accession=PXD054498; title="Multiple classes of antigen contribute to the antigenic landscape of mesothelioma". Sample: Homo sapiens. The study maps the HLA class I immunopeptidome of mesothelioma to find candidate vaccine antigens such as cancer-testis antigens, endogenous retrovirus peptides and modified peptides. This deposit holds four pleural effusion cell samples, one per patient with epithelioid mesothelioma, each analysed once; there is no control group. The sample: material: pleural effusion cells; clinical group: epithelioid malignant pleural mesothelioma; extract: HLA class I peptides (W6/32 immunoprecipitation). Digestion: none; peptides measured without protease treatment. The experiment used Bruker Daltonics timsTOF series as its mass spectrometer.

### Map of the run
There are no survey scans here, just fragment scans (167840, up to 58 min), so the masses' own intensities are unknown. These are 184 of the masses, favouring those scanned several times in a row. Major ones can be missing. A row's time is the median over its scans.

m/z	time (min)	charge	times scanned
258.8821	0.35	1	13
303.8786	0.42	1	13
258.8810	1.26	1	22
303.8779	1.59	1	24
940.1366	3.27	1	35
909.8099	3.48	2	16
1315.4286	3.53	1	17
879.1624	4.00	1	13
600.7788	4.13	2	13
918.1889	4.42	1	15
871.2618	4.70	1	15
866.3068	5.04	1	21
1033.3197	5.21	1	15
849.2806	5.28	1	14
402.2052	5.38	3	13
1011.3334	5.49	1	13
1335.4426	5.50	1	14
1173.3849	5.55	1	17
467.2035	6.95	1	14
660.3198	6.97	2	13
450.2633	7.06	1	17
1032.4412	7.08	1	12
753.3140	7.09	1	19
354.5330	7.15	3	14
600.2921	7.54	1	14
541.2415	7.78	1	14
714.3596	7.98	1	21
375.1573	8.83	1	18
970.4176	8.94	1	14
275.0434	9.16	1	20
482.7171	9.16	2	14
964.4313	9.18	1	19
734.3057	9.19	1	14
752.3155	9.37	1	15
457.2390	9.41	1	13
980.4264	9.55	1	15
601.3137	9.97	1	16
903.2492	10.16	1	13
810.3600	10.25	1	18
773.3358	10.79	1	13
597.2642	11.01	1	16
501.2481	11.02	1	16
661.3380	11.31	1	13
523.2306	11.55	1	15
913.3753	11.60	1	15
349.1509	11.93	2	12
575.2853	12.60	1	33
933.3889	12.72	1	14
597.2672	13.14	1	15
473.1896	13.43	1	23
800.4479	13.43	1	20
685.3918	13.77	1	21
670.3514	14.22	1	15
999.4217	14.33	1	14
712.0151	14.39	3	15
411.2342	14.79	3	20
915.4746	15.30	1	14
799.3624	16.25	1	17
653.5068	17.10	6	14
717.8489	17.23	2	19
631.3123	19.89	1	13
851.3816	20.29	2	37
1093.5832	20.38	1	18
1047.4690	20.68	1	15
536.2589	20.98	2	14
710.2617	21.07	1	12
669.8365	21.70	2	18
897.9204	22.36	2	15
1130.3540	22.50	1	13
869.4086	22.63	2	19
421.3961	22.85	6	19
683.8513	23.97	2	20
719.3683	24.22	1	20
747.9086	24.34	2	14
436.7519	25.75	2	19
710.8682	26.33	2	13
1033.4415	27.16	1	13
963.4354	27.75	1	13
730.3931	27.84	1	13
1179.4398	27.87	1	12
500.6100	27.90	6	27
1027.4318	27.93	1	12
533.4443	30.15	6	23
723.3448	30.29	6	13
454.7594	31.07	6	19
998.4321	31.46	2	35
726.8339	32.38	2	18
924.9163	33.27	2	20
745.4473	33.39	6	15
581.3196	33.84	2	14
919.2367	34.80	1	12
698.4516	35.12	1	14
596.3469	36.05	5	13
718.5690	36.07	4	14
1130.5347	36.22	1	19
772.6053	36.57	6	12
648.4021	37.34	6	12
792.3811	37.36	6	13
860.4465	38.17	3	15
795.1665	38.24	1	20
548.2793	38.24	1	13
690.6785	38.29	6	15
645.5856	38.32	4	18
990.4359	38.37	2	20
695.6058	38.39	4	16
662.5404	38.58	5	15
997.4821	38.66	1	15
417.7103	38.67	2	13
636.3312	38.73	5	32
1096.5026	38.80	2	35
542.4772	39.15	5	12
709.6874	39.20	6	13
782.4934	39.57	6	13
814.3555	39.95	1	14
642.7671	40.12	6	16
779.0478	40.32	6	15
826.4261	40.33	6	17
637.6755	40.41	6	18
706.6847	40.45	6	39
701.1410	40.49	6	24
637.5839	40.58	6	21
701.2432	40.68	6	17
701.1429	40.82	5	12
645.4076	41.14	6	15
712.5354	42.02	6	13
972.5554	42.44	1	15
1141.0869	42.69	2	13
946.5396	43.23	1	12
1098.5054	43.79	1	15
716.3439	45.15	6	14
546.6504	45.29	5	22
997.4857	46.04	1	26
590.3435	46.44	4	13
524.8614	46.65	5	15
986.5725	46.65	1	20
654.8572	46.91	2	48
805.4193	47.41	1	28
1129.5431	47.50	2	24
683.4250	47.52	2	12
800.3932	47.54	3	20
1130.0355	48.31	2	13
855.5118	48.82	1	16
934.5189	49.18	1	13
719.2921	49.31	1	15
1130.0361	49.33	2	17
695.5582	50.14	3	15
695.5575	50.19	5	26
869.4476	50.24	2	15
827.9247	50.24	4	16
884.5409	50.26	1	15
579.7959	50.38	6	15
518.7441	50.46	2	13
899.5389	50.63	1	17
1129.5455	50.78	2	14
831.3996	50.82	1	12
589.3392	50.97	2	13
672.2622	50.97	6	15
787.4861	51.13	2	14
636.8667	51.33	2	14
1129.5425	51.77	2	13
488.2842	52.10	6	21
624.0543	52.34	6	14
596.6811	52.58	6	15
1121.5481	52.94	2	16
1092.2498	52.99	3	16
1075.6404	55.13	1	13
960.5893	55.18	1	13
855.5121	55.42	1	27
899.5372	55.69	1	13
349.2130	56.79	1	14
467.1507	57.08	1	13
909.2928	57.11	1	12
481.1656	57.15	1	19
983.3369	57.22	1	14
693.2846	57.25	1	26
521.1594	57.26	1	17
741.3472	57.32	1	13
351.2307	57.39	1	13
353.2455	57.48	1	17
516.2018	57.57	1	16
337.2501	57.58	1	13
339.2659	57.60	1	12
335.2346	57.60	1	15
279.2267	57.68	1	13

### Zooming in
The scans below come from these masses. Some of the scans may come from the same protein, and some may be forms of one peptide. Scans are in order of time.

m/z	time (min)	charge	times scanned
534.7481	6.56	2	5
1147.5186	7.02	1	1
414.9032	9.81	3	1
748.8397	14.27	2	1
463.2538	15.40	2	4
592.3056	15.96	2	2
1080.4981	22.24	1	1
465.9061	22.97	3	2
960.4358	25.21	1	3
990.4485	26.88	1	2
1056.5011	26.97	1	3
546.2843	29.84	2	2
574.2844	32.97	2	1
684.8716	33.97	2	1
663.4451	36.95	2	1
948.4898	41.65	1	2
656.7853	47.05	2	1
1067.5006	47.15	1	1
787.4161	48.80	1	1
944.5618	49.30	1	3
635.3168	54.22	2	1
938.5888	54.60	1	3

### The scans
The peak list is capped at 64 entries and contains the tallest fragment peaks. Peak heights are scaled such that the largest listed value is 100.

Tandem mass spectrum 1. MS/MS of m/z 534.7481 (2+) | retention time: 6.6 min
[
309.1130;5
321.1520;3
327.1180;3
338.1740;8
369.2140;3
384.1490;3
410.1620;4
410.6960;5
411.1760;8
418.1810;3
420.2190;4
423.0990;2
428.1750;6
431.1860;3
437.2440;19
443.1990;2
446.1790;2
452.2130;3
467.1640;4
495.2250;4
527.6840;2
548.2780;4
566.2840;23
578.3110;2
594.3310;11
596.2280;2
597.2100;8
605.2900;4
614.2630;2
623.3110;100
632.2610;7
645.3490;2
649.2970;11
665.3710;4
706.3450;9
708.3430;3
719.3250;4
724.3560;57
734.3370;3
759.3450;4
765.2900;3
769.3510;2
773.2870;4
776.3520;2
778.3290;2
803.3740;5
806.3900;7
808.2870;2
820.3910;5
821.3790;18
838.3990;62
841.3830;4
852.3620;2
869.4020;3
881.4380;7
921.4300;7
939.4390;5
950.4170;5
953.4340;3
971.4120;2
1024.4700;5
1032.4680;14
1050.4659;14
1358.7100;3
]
Match: ETNTGEVYR (secure, 99%)
Source protein: Small nuclear ribonucleoprotein Sm D3 (SNRPD3, P62318)
Interpreted peaks:
- y5, 623.3110
- y7, 838.3990
- y6, 724.3560
- y4, 566.2840
- y3, 437.2440
- y7-17, 821.3790
- y6-18, 706.3450
- y7-17^2, 411.1760
- y2, 338.1740
- y8-18, 921.4300
- b6, 632.2610
- b4-18, 428.1750
- y7-18^2, 410.6960
- y8, 939.4390
- y7-18, 820.3910
- y5-18, 605.2900
- y4-18, 548.2780
- y3-17, 420.2190
- y2-17, 321.1520
- b3-18, 327.1180
- a4, 418.1810
- b4, 446.1790

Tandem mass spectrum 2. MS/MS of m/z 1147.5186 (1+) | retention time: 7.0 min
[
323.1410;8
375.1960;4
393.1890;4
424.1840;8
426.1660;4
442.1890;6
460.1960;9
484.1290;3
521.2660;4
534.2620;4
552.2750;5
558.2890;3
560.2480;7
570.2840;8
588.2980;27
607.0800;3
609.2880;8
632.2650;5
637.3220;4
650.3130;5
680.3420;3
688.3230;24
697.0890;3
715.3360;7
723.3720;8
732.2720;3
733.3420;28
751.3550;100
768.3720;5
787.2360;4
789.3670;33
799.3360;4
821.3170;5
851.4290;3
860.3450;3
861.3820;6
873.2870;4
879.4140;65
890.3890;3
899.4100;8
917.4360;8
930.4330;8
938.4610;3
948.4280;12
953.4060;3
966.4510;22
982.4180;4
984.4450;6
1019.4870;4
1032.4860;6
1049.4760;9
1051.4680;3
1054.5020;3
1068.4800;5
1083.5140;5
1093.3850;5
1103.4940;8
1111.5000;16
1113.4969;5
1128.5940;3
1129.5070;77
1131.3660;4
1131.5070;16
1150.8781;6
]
Match: ETQTKYQSY (secure, 99%)
Source protein: Histone-lysine N-methyltransferase NSD3 (NSD3, Q9BZ95)
Interpreted peaks:
- b6, 751.3550
- parent-18, 1129.5070
- b7, 879.4140
- y6, 789.3670
- b6-18, 733.3420
- b5, 588.2980
- y5, 688.3230
- b8, 966.4510
- b8-18, 948.4280
- b4, 460.1960
- b5-18, 570.2840
- y7, 917.4360
- a6, 723.3720
- y7-18, 899.4100
- y4, 560.2480
- b4-18, 442.1890
- b7-18, 861.3820
- int. QTKY, 521.2660
- a8, 938.4610
- a7, 851.4290

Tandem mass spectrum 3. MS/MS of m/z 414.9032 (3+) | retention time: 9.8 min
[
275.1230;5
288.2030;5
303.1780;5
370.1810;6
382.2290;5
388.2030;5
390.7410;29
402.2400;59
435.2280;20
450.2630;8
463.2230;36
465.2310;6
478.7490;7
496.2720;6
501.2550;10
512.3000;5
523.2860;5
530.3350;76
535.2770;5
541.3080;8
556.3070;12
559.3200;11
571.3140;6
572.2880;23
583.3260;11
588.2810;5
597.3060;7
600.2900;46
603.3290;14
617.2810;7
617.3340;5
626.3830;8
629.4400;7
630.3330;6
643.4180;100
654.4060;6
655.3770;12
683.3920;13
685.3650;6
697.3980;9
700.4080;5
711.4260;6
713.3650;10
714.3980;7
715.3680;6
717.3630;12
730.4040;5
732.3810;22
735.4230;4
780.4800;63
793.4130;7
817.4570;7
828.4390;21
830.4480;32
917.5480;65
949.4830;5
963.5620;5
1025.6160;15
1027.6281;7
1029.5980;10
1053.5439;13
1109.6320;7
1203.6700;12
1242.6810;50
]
Match: PDLHHLRLEL (secure, 99%)
Source protein: Laminin subunit alpha-5 (LAMA5, O15230)
Interpreted peaks:
- y5, 643.4180
- y4, 530.3350
- y7, 917.5480
- y6, 780.4800
- b5, 600.2900
- b4, 463.2230
- y6^2, 390.7410
- a5, 572.2880
- b7^2, 435.2280
- b9^2, 556.3070
- b6, 713.3650
- y5-17, 626.3830
- y7-18^2, 450.2630
- int. HH, 275.1230
- y6-17^2, 382.2290

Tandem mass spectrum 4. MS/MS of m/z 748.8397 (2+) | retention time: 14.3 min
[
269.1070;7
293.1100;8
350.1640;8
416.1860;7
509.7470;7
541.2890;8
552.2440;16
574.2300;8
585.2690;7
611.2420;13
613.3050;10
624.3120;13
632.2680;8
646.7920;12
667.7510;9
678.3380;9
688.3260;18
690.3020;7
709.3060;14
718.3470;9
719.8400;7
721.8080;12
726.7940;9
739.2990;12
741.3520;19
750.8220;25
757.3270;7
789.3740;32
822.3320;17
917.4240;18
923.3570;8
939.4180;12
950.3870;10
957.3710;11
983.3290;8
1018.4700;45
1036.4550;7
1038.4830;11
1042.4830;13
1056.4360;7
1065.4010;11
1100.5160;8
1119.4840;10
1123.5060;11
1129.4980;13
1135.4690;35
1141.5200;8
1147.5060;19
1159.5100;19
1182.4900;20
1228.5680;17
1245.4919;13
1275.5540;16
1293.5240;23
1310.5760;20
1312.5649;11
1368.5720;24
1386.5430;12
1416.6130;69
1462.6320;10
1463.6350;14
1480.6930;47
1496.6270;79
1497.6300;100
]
Compared with scan 2, the neutral mass is about 349.15 Da heavier. Shared peaks include that scan's y5, y6 and y7. Shifted by that mass: that scan's b6 to 1100.5160 (b9 here), b7 to 1228.5680 (b10 here).
Match: SVYETQTKYQSY (secure, 99%)
Source protein: Histone-lysine N-methyltransferase NSD3 (NSD3, Q9BZ95)
Interpreted peaks:
- y8, 1018.4700
- y6, 789.3740
- y10-17, 1293.5240
- y10, 1310.5760
- y9, 1147.5060
- y7, 917.4240
- y5, 688.3260
- b10, 1228.5680
- y9-18, 1129.4980
- y10-18^2, 646.7920
- b3, 350.1640
- b9, 1100.5160
- y2, 269.1070
- b6-18, 690.3020
- y8^2, 509.7470

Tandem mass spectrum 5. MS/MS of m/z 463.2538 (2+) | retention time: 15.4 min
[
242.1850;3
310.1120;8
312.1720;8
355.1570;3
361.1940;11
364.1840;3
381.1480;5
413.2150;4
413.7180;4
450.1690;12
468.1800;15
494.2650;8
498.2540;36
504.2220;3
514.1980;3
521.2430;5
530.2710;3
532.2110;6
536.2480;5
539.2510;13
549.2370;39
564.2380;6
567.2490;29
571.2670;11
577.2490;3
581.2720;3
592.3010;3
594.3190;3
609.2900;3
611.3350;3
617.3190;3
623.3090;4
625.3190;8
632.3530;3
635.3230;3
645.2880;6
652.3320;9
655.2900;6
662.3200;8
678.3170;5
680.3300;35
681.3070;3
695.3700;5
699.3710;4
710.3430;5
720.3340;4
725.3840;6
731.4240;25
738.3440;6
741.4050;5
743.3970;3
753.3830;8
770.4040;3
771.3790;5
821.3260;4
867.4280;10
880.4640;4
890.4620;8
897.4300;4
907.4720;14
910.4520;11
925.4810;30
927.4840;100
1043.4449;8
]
Match: GHDASVLKV (secure, 99%)
Source protein: Transducin beta-like protein 3 (TBL3, Q12788)
Interpreted peaks:
- b6-18, 549.2370
- b7, 680.3300
- b6, 567.2490
- y7, 731.4240
- b5, 468.1800
- a6, 539.2510
- b5-18, 450.1690
- a7, 652.3320
- b3, 310.1120
- b7-18, 662.3200
- b4, 381.1480

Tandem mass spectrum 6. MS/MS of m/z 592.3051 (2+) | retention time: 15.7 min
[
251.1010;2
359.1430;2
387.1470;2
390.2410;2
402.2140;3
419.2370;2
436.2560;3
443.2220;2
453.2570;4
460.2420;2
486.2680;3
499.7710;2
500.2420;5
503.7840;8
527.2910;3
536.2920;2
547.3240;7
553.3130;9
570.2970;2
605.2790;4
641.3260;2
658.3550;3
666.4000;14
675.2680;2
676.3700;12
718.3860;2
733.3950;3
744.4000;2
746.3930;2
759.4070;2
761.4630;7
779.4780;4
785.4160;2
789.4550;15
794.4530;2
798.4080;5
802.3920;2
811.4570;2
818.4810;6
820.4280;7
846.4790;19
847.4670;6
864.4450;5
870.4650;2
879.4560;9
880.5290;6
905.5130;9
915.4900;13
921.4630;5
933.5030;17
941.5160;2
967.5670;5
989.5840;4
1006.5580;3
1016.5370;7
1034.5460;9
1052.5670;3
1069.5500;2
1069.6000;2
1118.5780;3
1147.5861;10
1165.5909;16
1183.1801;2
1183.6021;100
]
Match: YRVKEIGSTM (secure, 99%)
Source protein: Histone deacetylase complex subunit SAP18 (SAP18, O00422)
Interpreted peaks:
- parent, 1183.6021
- b7, 846.4790
- b8, 933.5030
- b6, 789.4550
- b8-18, 915.4900
- b5, 676.3700
- a8, 905.5130
- b9, 1034.5460
- b9-18, 1016.5370
- a6, 761.4630
- b4, 547.3240
- a7, 818.4810
- y8, 864.4450
- a9, 1006.5580
- b3-17, 402.2140
- b5-18, 658.3550
- y2, 251.1010
- b3, 419.2370

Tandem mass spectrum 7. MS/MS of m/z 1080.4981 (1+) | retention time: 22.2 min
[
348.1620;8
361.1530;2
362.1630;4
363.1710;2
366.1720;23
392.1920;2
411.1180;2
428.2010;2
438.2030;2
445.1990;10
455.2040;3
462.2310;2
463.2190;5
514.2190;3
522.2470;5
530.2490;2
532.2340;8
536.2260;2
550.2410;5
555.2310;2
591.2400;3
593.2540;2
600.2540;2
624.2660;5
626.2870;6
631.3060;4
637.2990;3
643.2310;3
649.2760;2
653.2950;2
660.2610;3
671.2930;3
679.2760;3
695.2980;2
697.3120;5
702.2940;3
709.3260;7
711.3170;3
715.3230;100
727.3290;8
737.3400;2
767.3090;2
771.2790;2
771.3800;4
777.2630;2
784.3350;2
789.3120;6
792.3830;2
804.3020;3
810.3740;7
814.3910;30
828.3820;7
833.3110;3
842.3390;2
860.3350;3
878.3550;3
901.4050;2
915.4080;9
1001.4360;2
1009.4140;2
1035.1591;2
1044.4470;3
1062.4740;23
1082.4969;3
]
Match: HEVPYTTSF (secure, 99%)
Source protein: Serine/threonine-protein kinase Nek9 (NEK9, Q8TD19)
Interpreted peaks:
- y6, 715.3230
- y7, 814.3910
- parent-18, 1062.4740
- b3, 366.1720
- b8, 915.4080
- b6, 727.3290
- b7-18, 810.3740
- b6-18, 709.3260
- b7, 828.3820
- b5, 626.2870
- b4, 463.2190
- int. PYTTS, 550.2410
- y6-18, 697.3120
- int. PYT, 362.1630
- y4, 455.2040
- y5-18, 600.2540

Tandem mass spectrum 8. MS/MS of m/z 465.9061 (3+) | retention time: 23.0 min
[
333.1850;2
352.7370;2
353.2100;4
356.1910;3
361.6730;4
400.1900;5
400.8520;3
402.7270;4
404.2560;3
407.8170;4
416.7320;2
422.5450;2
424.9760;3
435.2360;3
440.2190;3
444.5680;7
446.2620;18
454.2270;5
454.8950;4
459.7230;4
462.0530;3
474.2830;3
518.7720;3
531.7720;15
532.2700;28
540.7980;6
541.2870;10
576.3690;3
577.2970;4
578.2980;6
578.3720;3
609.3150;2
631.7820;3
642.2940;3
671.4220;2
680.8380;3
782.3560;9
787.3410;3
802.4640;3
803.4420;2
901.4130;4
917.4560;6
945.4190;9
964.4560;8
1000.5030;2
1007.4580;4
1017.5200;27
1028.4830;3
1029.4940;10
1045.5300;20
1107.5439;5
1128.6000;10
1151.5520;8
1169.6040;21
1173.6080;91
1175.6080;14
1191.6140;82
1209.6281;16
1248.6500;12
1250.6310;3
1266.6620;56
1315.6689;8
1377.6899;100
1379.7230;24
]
Match: EPYDRRFVKW (secure, 98%)
Source protein: Kynurenine--oxoglutarate transaminase 1 (KYAT1, Q16773)
Interpreted peaks:
- b9-18, 1173.6080
- b9, 1191.6140
- y9, 1266.6620
- b8^2, 532.2700
- y8, 1169.6040
- b8-18, 1045.5300
- y6^2, 446.2620
- y9-18, 1248.6500
- b7, 964.4560
- b6-18^2, 400.1900
- y2, 333.1850

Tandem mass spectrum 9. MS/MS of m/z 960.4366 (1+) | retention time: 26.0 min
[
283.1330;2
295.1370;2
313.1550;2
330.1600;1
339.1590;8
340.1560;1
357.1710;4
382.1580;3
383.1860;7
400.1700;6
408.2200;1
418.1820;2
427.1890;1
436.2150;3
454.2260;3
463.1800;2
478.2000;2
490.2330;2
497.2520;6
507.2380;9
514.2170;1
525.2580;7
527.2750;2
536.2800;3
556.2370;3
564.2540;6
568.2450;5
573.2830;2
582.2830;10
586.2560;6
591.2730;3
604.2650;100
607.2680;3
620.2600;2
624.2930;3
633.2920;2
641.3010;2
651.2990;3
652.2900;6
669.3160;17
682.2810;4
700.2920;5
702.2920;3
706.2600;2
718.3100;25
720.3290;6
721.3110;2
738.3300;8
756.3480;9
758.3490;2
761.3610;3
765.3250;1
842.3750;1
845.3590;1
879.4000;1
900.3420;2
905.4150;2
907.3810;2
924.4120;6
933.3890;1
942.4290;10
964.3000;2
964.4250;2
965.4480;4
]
Match: ELNPAGSSW (secure, 99%)
Source protein: Tectonin beta-propeller repeat-containing protein 1 (TECPR1, Q7Z6L1)
Interpreted peaks:
- y6, 604.2650
- y7, 718.3100
- b7, 669.3160
- parent-18, 942.4290
- b6, 582.2830
- b8, 756.3480
- b8-18, 738.3300
- b5, 525.2580
- b7-17, 652.2900
- y6-18, 586.2560
- y7-18, 700.2920
- b3, 357.1710
- b7-18, 651.2990
- b4-18, 436.2150
- b4, 454.2260
- int. NPA, 283.1330
- int. NPAG, 340.1560

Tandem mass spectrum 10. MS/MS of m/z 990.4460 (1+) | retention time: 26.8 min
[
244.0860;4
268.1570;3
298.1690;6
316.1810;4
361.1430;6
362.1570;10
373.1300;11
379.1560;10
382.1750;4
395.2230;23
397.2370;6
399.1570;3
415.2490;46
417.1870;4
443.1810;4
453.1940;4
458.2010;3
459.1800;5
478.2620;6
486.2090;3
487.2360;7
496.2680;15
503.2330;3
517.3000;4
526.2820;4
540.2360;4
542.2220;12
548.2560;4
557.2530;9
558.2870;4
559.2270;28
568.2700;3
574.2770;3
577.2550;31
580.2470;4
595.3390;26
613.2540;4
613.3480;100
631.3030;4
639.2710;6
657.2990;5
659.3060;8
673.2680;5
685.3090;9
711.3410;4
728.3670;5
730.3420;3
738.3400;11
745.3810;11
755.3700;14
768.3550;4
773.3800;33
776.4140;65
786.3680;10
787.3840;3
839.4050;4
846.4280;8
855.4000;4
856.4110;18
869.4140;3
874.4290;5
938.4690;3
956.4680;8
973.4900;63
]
Match: NEELAQTW (probable, 90%)
Source protein: Nuclear protein localization protein 4 homolog (NPLOC4, Q8TAT6)
Interpreted peaks:
- b3, 373.1300
- b7, 786.3680
- b5, 557.2530
- b6, 685.3090
- y4-18, 487.2360
- b2, 244.0860
- b5-17, 540.2360
- b7-18, 768.3550
- y6-17, 730.3420
- b4, 486.2090
- b7 iso1, 787.3840

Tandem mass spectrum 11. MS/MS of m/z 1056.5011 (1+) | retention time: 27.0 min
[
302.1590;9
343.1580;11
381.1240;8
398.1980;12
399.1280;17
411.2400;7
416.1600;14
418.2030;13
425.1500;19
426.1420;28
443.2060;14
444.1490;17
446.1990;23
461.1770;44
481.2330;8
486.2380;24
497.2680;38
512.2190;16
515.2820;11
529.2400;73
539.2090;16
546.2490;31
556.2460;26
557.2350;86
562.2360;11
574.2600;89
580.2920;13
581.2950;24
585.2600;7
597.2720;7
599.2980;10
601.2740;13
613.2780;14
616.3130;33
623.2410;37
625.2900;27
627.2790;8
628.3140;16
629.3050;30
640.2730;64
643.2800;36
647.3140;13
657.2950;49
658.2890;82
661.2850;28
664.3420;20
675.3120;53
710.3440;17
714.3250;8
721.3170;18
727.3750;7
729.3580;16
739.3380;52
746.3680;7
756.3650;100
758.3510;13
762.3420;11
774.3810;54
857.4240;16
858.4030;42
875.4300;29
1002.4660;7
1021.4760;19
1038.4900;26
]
Match: QMSNITVTY (secure, 99%)
Source protein: Small nuclear ribonucleoprotein Sm D3 (SNRPD3, P62318)
Interpreted peaks:
- b7-18, 756.3650
- b5, 574.2600
- b5-17, 557.2350
- b6-17, 658.2890
- b7, 774.3810
- b6, 675.3120
- b6-18, 657.2950
- b4, 461.1770
- b8-17, 858.4030
- b8, 875.4300
- b5-18, 556.2460
- parent-18, 1038.4900
- int. MSNI, 446.1990
- b4-17, 444.1490
- b8-18, 857.4240
- a6, 647.3140

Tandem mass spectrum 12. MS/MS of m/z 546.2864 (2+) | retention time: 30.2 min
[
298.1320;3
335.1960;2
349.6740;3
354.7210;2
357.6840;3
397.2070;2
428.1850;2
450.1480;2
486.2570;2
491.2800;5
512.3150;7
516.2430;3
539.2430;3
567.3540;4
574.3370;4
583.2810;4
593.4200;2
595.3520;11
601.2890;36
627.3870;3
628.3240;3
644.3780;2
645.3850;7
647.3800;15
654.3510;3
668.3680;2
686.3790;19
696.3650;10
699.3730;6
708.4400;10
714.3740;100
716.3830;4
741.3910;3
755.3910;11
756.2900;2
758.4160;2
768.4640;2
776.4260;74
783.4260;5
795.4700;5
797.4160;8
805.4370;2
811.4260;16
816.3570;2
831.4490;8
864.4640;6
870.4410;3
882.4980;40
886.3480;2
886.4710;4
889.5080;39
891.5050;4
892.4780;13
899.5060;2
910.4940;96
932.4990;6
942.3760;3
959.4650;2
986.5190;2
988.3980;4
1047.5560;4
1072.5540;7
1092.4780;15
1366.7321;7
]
Match: DSIERLPVY (secure, 99%)
Source protein: [Pyruvate dehydrogenase (acetyl-transferring)] kinase isozyme 1, mitochondrial (PDK1, Q15118)
Interpreted peaks:
- b6, 714.3740
- b8, 910.4940
- y6, 776.4260
- a8, 882.4980
- y7, 889.5080
- b5, 601.2890
- a6, 686.3790
- b7, 811.4260
- y5, 647.3800
- b8-18, 892.4780
- b6-18, 696.3650
- int. IERL, 512.3150
- a7, 783.4260
- y4, 491.2800
- b5-18, 583.2810
- b7-18^2, 397.2070
- y6-18, 758.4160
- int. SIER, 486.2570

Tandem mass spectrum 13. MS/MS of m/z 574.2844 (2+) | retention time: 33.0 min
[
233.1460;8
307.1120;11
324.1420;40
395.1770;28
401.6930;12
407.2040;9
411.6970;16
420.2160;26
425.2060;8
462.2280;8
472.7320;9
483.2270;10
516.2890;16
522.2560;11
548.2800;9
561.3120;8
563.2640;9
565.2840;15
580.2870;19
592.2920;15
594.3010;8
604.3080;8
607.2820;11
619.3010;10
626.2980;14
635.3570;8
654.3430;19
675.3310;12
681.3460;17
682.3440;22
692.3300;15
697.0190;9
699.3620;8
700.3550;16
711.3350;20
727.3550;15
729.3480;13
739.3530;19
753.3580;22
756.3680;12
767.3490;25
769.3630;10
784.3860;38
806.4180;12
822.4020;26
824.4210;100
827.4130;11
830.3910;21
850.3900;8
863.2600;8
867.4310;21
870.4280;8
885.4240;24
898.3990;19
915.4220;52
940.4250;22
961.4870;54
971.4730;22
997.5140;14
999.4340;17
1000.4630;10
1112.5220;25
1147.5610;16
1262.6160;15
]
Match: WHAKGFGMTL (secure, 99%)
Source protein: Cap-specific mRNA (nucleoside-2'-O-)-methyltransferase 1 (CMTR1, Q8N1G2)
Interpreted peaks:
- y8, 824.4210
- y9, 961.4870
- b8, 915.4220
- b2, 324.1420
- b7, 784.3860
- b3, 395.1770
- b7-17, 767.3490
- b5, 580.2870
- b8-17, 898.3990
- b9-17, 999.4340
- parent, 1147.5610
- b6, 727.3550
- parent-18^2, 565.2840
- y8-18, 806.4180
- y6-18, 607.2820
- b5-17, 563.2640
- y9-17^2, 472.7320
- a6, 699.3620
- y2, 233.1460

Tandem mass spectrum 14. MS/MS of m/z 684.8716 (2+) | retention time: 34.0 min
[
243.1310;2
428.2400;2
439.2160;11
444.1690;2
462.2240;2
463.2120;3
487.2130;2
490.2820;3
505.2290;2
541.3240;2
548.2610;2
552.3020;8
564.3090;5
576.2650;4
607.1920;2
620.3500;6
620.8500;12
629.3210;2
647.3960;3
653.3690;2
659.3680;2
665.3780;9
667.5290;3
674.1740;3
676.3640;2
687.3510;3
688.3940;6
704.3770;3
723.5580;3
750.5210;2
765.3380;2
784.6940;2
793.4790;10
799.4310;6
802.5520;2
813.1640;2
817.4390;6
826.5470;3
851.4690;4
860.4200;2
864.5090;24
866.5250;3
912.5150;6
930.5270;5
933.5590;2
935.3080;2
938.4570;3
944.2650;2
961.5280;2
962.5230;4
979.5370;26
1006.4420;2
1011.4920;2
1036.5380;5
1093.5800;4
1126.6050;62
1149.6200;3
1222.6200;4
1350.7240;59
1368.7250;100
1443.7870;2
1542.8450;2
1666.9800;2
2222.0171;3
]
Match: ELFDAKIIYEK (secure, 99%)
Source protein: PWWP domain-containing DNA repair factor 3B (PWWP3B, Q5H9M0)
Interpreted peaks:
- parent, 1368.7250
- y9, 1126.6050
- y8, 979.5370
- y7, 864.5090
- y3, 439.2160
- y6, 793.4790
- y5, 665.3780
- y4, 552.3020
- y10^2, 620.3500
- b8-18, 912.5150
- b7-18, 799.4310
- b7, 817.4390
- b8, 930.5270
- b9, 1093.5800
- b10, 1222.6200
- b5, 576.2650
- y8-17, 962.5230
- b6-17, 687.3510
- y8^2, 490.2820
- b6, 704.3770
- b4, 505.2290
- parent-17^2, 676.3640
- b2, 243.1310
- b4-18, 487.2130
- a5, 548.2610
- y8-18, 961.5280

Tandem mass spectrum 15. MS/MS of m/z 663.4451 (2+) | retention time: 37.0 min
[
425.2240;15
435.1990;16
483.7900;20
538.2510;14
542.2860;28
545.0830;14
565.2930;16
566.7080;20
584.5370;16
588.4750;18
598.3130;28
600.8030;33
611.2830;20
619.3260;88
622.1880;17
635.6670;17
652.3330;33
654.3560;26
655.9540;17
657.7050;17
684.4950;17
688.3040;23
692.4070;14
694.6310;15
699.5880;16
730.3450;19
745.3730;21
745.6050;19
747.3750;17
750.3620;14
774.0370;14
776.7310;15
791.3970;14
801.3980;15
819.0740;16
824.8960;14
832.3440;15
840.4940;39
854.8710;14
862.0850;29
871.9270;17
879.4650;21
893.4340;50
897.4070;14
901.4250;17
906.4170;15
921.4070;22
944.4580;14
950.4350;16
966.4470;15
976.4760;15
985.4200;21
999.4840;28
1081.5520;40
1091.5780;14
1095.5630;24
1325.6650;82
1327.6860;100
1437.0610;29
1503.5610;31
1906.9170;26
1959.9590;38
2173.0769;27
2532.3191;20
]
Match: not identified

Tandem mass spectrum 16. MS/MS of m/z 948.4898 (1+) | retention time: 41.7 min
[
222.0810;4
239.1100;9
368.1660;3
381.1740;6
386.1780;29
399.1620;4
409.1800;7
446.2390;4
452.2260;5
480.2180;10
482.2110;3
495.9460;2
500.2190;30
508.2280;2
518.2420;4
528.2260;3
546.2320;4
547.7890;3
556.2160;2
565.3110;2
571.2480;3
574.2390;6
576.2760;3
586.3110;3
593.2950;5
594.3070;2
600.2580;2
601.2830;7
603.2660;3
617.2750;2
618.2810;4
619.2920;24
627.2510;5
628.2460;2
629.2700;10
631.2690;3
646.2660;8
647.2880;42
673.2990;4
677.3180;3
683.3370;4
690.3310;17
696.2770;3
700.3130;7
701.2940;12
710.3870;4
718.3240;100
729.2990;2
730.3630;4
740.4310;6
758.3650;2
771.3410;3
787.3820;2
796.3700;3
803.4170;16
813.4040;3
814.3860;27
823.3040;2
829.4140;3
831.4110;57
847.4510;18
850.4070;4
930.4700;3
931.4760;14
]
Match: THFNFAIV (secure, 99%)
Source protein: Histone deacetylase complex subunit SAP18 (SAP18, O00422)
Interpreted peaks:
- b6, 718.3240
- b7, 831.4110
- b5, 647.2880
- b4, 500.2190
- b3, 386.1780
- b7-17, 814.3860
- a5, 619.2920
- y7, 847.4510
- a6, 690.3310
- a7, 803.4170
- parent-17, 931.4760
- b6-17, 701.2940
- b5-18, 629.2700
- int. FNFA, 480.2180
- b2, 239.1100
- int. FNF, 409.1800
- b6-18, 700.3130
- y6, 710.3870
- int. NFAI, 446.2390
- parent-18, 930.4700
- b4-18, 482.2110
- b7-18, 813.4040

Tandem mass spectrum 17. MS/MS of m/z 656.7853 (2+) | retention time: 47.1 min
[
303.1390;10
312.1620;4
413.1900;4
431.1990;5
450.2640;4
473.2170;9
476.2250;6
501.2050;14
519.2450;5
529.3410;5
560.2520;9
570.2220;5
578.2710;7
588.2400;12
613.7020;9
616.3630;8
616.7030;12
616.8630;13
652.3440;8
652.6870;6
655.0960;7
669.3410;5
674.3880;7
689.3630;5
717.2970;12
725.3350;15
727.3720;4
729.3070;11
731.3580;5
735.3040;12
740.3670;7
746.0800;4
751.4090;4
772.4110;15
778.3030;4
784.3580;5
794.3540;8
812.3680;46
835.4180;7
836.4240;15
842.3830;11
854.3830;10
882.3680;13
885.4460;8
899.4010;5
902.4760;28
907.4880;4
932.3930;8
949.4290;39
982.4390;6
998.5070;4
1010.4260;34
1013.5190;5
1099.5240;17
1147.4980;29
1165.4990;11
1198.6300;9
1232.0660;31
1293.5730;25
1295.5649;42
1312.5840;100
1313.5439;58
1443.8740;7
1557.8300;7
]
Match: DTFHSFFQHF (secure, 99%)
Source protein: Telomeric repeat-binding factor 1 (TERF1, P54274)
Interpreted peaks:
- y6, 812.3680
- y7, 949.4290
- b8, 1010.4260
- b9, 1147.4980
- y5, 725.3350
- b4, 501.2050
- b7, 882.3680
- b6, 735.3040
- b5, 588.2400
- b6-18, 717.2970
- a7, 854.3830
- y2, 303.1390
- y4-18, 560.2520
- a4, 473.2170
- y6-18, 794.3540
- y7-17, 932.3930
- y4, 578.2710
- a8, 982.4390
- b5-18, 570.2220
- y3, 431.1990
- y3-18, 413.1900

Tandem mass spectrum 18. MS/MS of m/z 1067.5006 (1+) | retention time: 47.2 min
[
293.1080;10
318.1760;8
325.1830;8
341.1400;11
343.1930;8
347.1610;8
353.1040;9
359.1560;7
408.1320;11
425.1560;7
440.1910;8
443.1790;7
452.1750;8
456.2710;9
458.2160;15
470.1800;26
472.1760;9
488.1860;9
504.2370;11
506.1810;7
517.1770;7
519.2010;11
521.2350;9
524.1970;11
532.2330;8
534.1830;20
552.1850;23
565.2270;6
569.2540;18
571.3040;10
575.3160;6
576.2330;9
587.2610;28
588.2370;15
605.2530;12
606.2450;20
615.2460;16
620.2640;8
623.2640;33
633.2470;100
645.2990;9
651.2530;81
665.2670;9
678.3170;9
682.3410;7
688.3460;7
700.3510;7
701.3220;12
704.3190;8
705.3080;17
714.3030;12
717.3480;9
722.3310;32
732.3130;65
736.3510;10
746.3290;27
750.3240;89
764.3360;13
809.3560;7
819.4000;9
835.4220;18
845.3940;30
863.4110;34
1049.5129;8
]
Match: YEDGSVVLW (secure, 99%)
Source protein: Guanine nucleotide-binding protein subunit beta-like protein 1 (GNB1L, Q9BYB4)
Interpreted peaks:
- b6-18, 633.2470
- b7, 750.3240
- b6, 651.2530
- b7-18, 732.3130
- b8, 863.4110
- a6, 623.2640
- a7, 722.3310
- b8-18, 845.3940
- b5, 552.1850
- b3, 408.1320
- a5, 524.1970
- b2, 293.1080
- y2, 318.1760
- int. GSVV, 343.1930
- int. DGSV, 359.1560

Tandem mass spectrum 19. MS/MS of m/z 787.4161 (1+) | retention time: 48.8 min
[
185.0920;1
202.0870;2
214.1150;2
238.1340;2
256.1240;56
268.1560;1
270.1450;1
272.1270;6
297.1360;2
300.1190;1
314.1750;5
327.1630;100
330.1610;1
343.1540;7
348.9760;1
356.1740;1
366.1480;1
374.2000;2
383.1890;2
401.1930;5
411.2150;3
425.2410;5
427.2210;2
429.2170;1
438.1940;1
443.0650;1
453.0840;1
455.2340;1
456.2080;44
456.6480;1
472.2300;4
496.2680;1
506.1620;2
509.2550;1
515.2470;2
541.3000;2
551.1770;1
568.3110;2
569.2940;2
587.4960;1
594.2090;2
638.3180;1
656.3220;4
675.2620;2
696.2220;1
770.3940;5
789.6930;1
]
Match: [+42.0106]-AAAAELSL (secure, 99%)
Source protein: Eukaryotic translation elongation factor 1 epsilon-1 (EEF1E1, O43324)
Interpreted peaks:
- b4, 327.1630
- b3, 256.1240
- b5, 456.2080
- int. AAAE, 343.1540
- int. AAE, 272.1270
- parent-17, 770.3940
- int. AEL, 314.1750
- b7, 656.3220
- b6, 569.2940
- int. AAA, 214.1150
- a6, 541.3000
- int. ELS, 330.1610
- b2, 185.0920
- b7-18, 638.3180
- b5-18, 438.1940

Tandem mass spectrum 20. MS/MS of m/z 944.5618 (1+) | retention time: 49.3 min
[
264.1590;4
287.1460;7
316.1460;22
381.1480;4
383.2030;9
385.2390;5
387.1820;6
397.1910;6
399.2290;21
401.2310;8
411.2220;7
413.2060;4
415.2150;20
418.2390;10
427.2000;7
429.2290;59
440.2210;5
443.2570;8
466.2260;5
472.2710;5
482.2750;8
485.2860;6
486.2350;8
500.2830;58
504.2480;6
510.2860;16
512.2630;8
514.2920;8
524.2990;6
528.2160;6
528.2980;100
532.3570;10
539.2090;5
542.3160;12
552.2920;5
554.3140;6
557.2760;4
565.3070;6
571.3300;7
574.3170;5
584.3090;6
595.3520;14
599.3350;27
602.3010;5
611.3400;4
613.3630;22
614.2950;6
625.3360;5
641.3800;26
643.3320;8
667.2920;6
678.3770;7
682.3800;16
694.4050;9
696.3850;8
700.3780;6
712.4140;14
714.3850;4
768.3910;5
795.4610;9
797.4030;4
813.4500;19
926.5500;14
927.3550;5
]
Match: IVTDVIATL (favoured, 70%) / VTDVIATLL (outside chance, 30%)
The fragments do not clearly separate these candidates.
Source protein: T-cell surface glycoprotein CD3 delta chain (CD3D, P04234), if the peptide is right
Interpreted peaks for the leading candidate:
- b5, 528.2980
- b4, 429.2290
- b6, 641.3800
- int. VTD, 316.1460
- int. VTDV, 415.2150
- b5-18, 510.2860
- b7, 712.4140
- parent-18, 926.5500
- b7-18, 694.4050
- b8-18, 795.4610
- a4, 401.2310
- b4-18, 411.2220
- int. VIAT, 385.2390
- y7-18, 714.3850

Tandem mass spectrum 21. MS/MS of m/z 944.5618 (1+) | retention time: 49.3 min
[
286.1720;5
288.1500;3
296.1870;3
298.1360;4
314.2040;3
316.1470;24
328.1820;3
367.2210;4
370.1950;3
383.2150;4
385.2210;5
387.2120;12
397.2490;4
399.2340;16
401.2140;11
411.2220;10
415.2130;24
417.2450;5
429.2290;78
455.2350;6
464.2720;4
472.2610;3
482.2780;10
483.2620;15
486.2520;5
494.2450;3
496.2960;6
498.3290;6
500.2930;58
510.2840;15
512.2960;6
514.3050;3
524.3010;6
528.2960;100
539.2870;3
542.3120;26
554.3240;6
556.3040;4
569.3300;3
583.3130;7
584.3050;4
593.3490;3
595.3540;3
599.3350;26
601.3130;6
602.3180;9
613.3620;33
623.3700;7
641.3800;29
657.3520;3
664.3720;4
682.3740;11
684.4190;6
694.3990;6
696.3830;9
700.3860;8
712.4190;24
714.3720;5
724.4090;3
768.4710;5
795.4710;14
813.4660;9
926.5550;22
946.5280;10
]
Match: IVTDVIATL (secure, 98%)
Source protein: T-cell surface glycoprotein CD3 delta chain (CD3D, P04234)
Interpreted peaks:
- b5, 528.2960
- b4, 429.2290
- b6, 641.3800
- b7, 712.4190
- int. VTD, 316.1470
- int. VTDV, 415.2130
- parent-18, 926.5550
- b5-18, 510.2840
- b4-18, 411.2220
- b8, 813.4660
- b6-18, 623.3700
- b7-18, 694.3990
- a7, 684.4190
- y5-18, 498.3290
- y3-18, 286.1720
- int. VTD-18, 298.1360
- int. DVI, 328.1820
- b3, 314.2040

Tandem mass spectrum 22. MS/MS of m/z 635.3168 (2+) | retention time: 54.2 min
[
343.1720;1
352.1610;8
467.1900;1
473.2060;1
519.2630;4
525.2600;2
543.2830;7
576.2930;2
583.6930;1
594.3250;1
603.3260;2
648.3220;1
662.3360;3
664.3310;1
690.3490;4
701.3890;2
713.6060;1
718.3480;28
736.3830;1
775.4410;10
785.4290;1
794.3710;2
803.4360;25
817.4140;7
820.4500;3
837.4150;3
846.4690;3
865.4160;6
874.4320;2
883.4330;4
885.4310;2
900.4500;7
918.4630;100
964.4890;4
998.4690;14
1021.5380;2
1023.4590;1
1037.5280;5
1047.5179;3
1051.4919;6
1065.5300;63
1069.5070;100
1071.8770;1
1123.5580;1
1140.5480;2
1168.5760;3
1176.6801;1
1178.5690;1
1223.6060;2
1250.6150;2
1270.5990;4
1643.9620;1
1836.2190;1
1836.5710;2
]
Match: TVADRFLDFW (secure, 99%)
Source protein: Nuclear protein localization protein 4 homolog (NPLOC4, Q8TAT6)
Interpreted peaks:
- b8, 918.4630
- y8, 1069.5070
- b9, 1065.5300
- b7, 803.4360
- y7, 998.4690
- a7, 775.4410
- y2, 352.1610
- b8-18, 900.4500
- b5, 543.2830
- y6-18, 865.4160
- y8-18, 1051.4919
- a9, 1037.5280
- y6, 883.4330
- b6, 690.3490
- y9, 1168.5760
- b9-18, 1047.5179
- int. ADR, 343.1720
- b7-18, 785.4290
- y3, 467.1900

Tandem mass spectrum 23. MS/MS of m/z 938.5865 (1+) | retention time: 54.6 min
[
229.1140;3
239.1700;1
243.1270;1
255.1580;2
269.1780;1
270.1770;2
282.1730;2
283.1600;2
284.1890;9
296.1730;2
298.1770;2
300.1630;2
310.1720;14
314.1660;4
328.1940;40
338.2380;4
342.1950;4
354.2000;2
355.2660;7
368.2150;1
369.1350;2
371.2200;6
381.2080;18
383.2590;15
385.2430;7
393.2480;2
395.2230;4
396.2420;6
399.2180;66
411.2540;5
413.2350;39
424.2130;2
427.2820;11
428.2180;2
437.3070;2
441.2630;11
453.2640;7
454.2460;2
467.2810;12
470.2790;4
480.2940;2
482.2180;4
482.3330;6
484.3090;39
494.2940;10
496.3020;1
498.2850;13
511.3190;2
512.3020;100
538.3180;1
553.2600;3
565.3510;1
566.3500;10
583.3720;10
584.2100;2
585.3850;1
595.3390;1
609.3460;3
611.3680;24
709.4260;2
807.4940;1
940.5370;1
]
Match: EVVALVPVL (secure, 99%)
Source protein: Tectonin beta-propeller repeat-containing protein 1 (TECPR1, Q7Z6L1)
Interpreted peaks:
- b5, 512.3020
- b4, 399.2180
- a5, 484.3090
- b6, 611.3680
- b4-18, 381.2080
- int. VVAL, 383.2590
- y4, 427.2820
- b5-18, 494.2940
- a6, 583.3720
- int. VAL, 284.1890
- a4, 371.2200
- b2, 229.1140
- int. VVA, 270.1770
- b8, 807.4940

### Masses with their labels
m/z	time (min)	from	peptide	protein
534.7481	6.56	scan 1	ETNTGEVYR	SNRPD3
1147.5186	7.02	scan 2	ETQTKYQSY	NSD3
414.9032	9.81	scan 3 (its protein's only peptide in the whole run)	PDLHHLRLEL	LAMA5 (rests on one peptide)
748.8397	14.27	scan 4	SVYETQTKYQSY	NSD3
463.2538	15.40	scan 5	GHDASVLKV	TBL3
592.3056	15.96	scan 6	YRVKEIGSTM	SAP18
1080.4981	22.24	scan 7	HEVPYTTSF	NEK9
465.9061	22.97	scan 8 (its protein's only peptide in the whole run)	EPYDRRFVKW	KYAT1 (rests on one peptide)
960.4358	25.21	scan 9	ELNPAGSSW	TECPR1
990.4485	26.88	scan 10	NEELAQTW	NPLOC4
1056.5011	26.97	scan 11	QMSNITVTY	SNRPD3
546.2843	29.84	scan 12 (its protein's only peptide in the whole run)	DSIERLPVY	PDK1 (rests on one peptide)
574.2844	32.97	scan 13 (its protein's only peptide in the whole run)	WHAKGFGMTL	CMTR1 (rests on one peptide)
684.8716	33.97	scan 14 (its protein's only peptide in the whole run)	ELFDAKIIYEK	PWWP3B (rests on one peptide)
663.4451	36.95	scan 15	unknown	-
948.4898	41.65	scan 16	THFNFAIV	SAP18
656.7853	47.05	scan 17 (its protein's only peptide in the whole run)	DTFHSFFQHF	TERF1 (rests on one peptide)
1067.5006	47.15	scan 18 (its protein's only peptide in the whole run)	YEDGSVVLW	GNB1L (rests on one peptide)
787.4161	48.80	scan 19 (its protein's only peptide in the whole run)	[+42.0106]-AAAAELSL	EEF1E1 (rests on one peptide)
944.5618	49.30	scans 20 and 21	IVTDVIATL	CD3D
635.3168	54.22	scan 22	TVADRFLDFW	NPLOC4
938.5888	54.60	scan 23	EVVALVPVL	TECPR1

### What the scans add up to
- Scans 1 and 11: 2 peptides of Small nuclear ribonucleoprotein Sm D3 (SNRPD3, P62318). These scans cover residues 21-29 and 42-50 of its 126 residues.
- Scans 2 and 4: 2 peptides of Histone-lysine N-methyltransferase NSD3 (NSD3, Q9BZ95). These scans cover residues 78-89 of its 1437 residues.
- Scans 6 and 16: 2 peptides of Histone deacetylase complex subunit SAP18 (SAP18, O00422). These scans cover residues 85-92 and 101-110 of its 153 residues.
- Scans 9 and 23: 2 peptides of Tectonin beta-propeller repeat-containing protein 1 (TECPR1, Q7Z6L1). These scans cover residues 666-674 and 972-980 of its 1165 residues.
- Scans 10 and 22: 2 peptides of Nuclear protein localization protein 4 homolog (NPLOC4, Q8TAT6). These scans cover residues 232-241 and 536-543 of its 608 residues.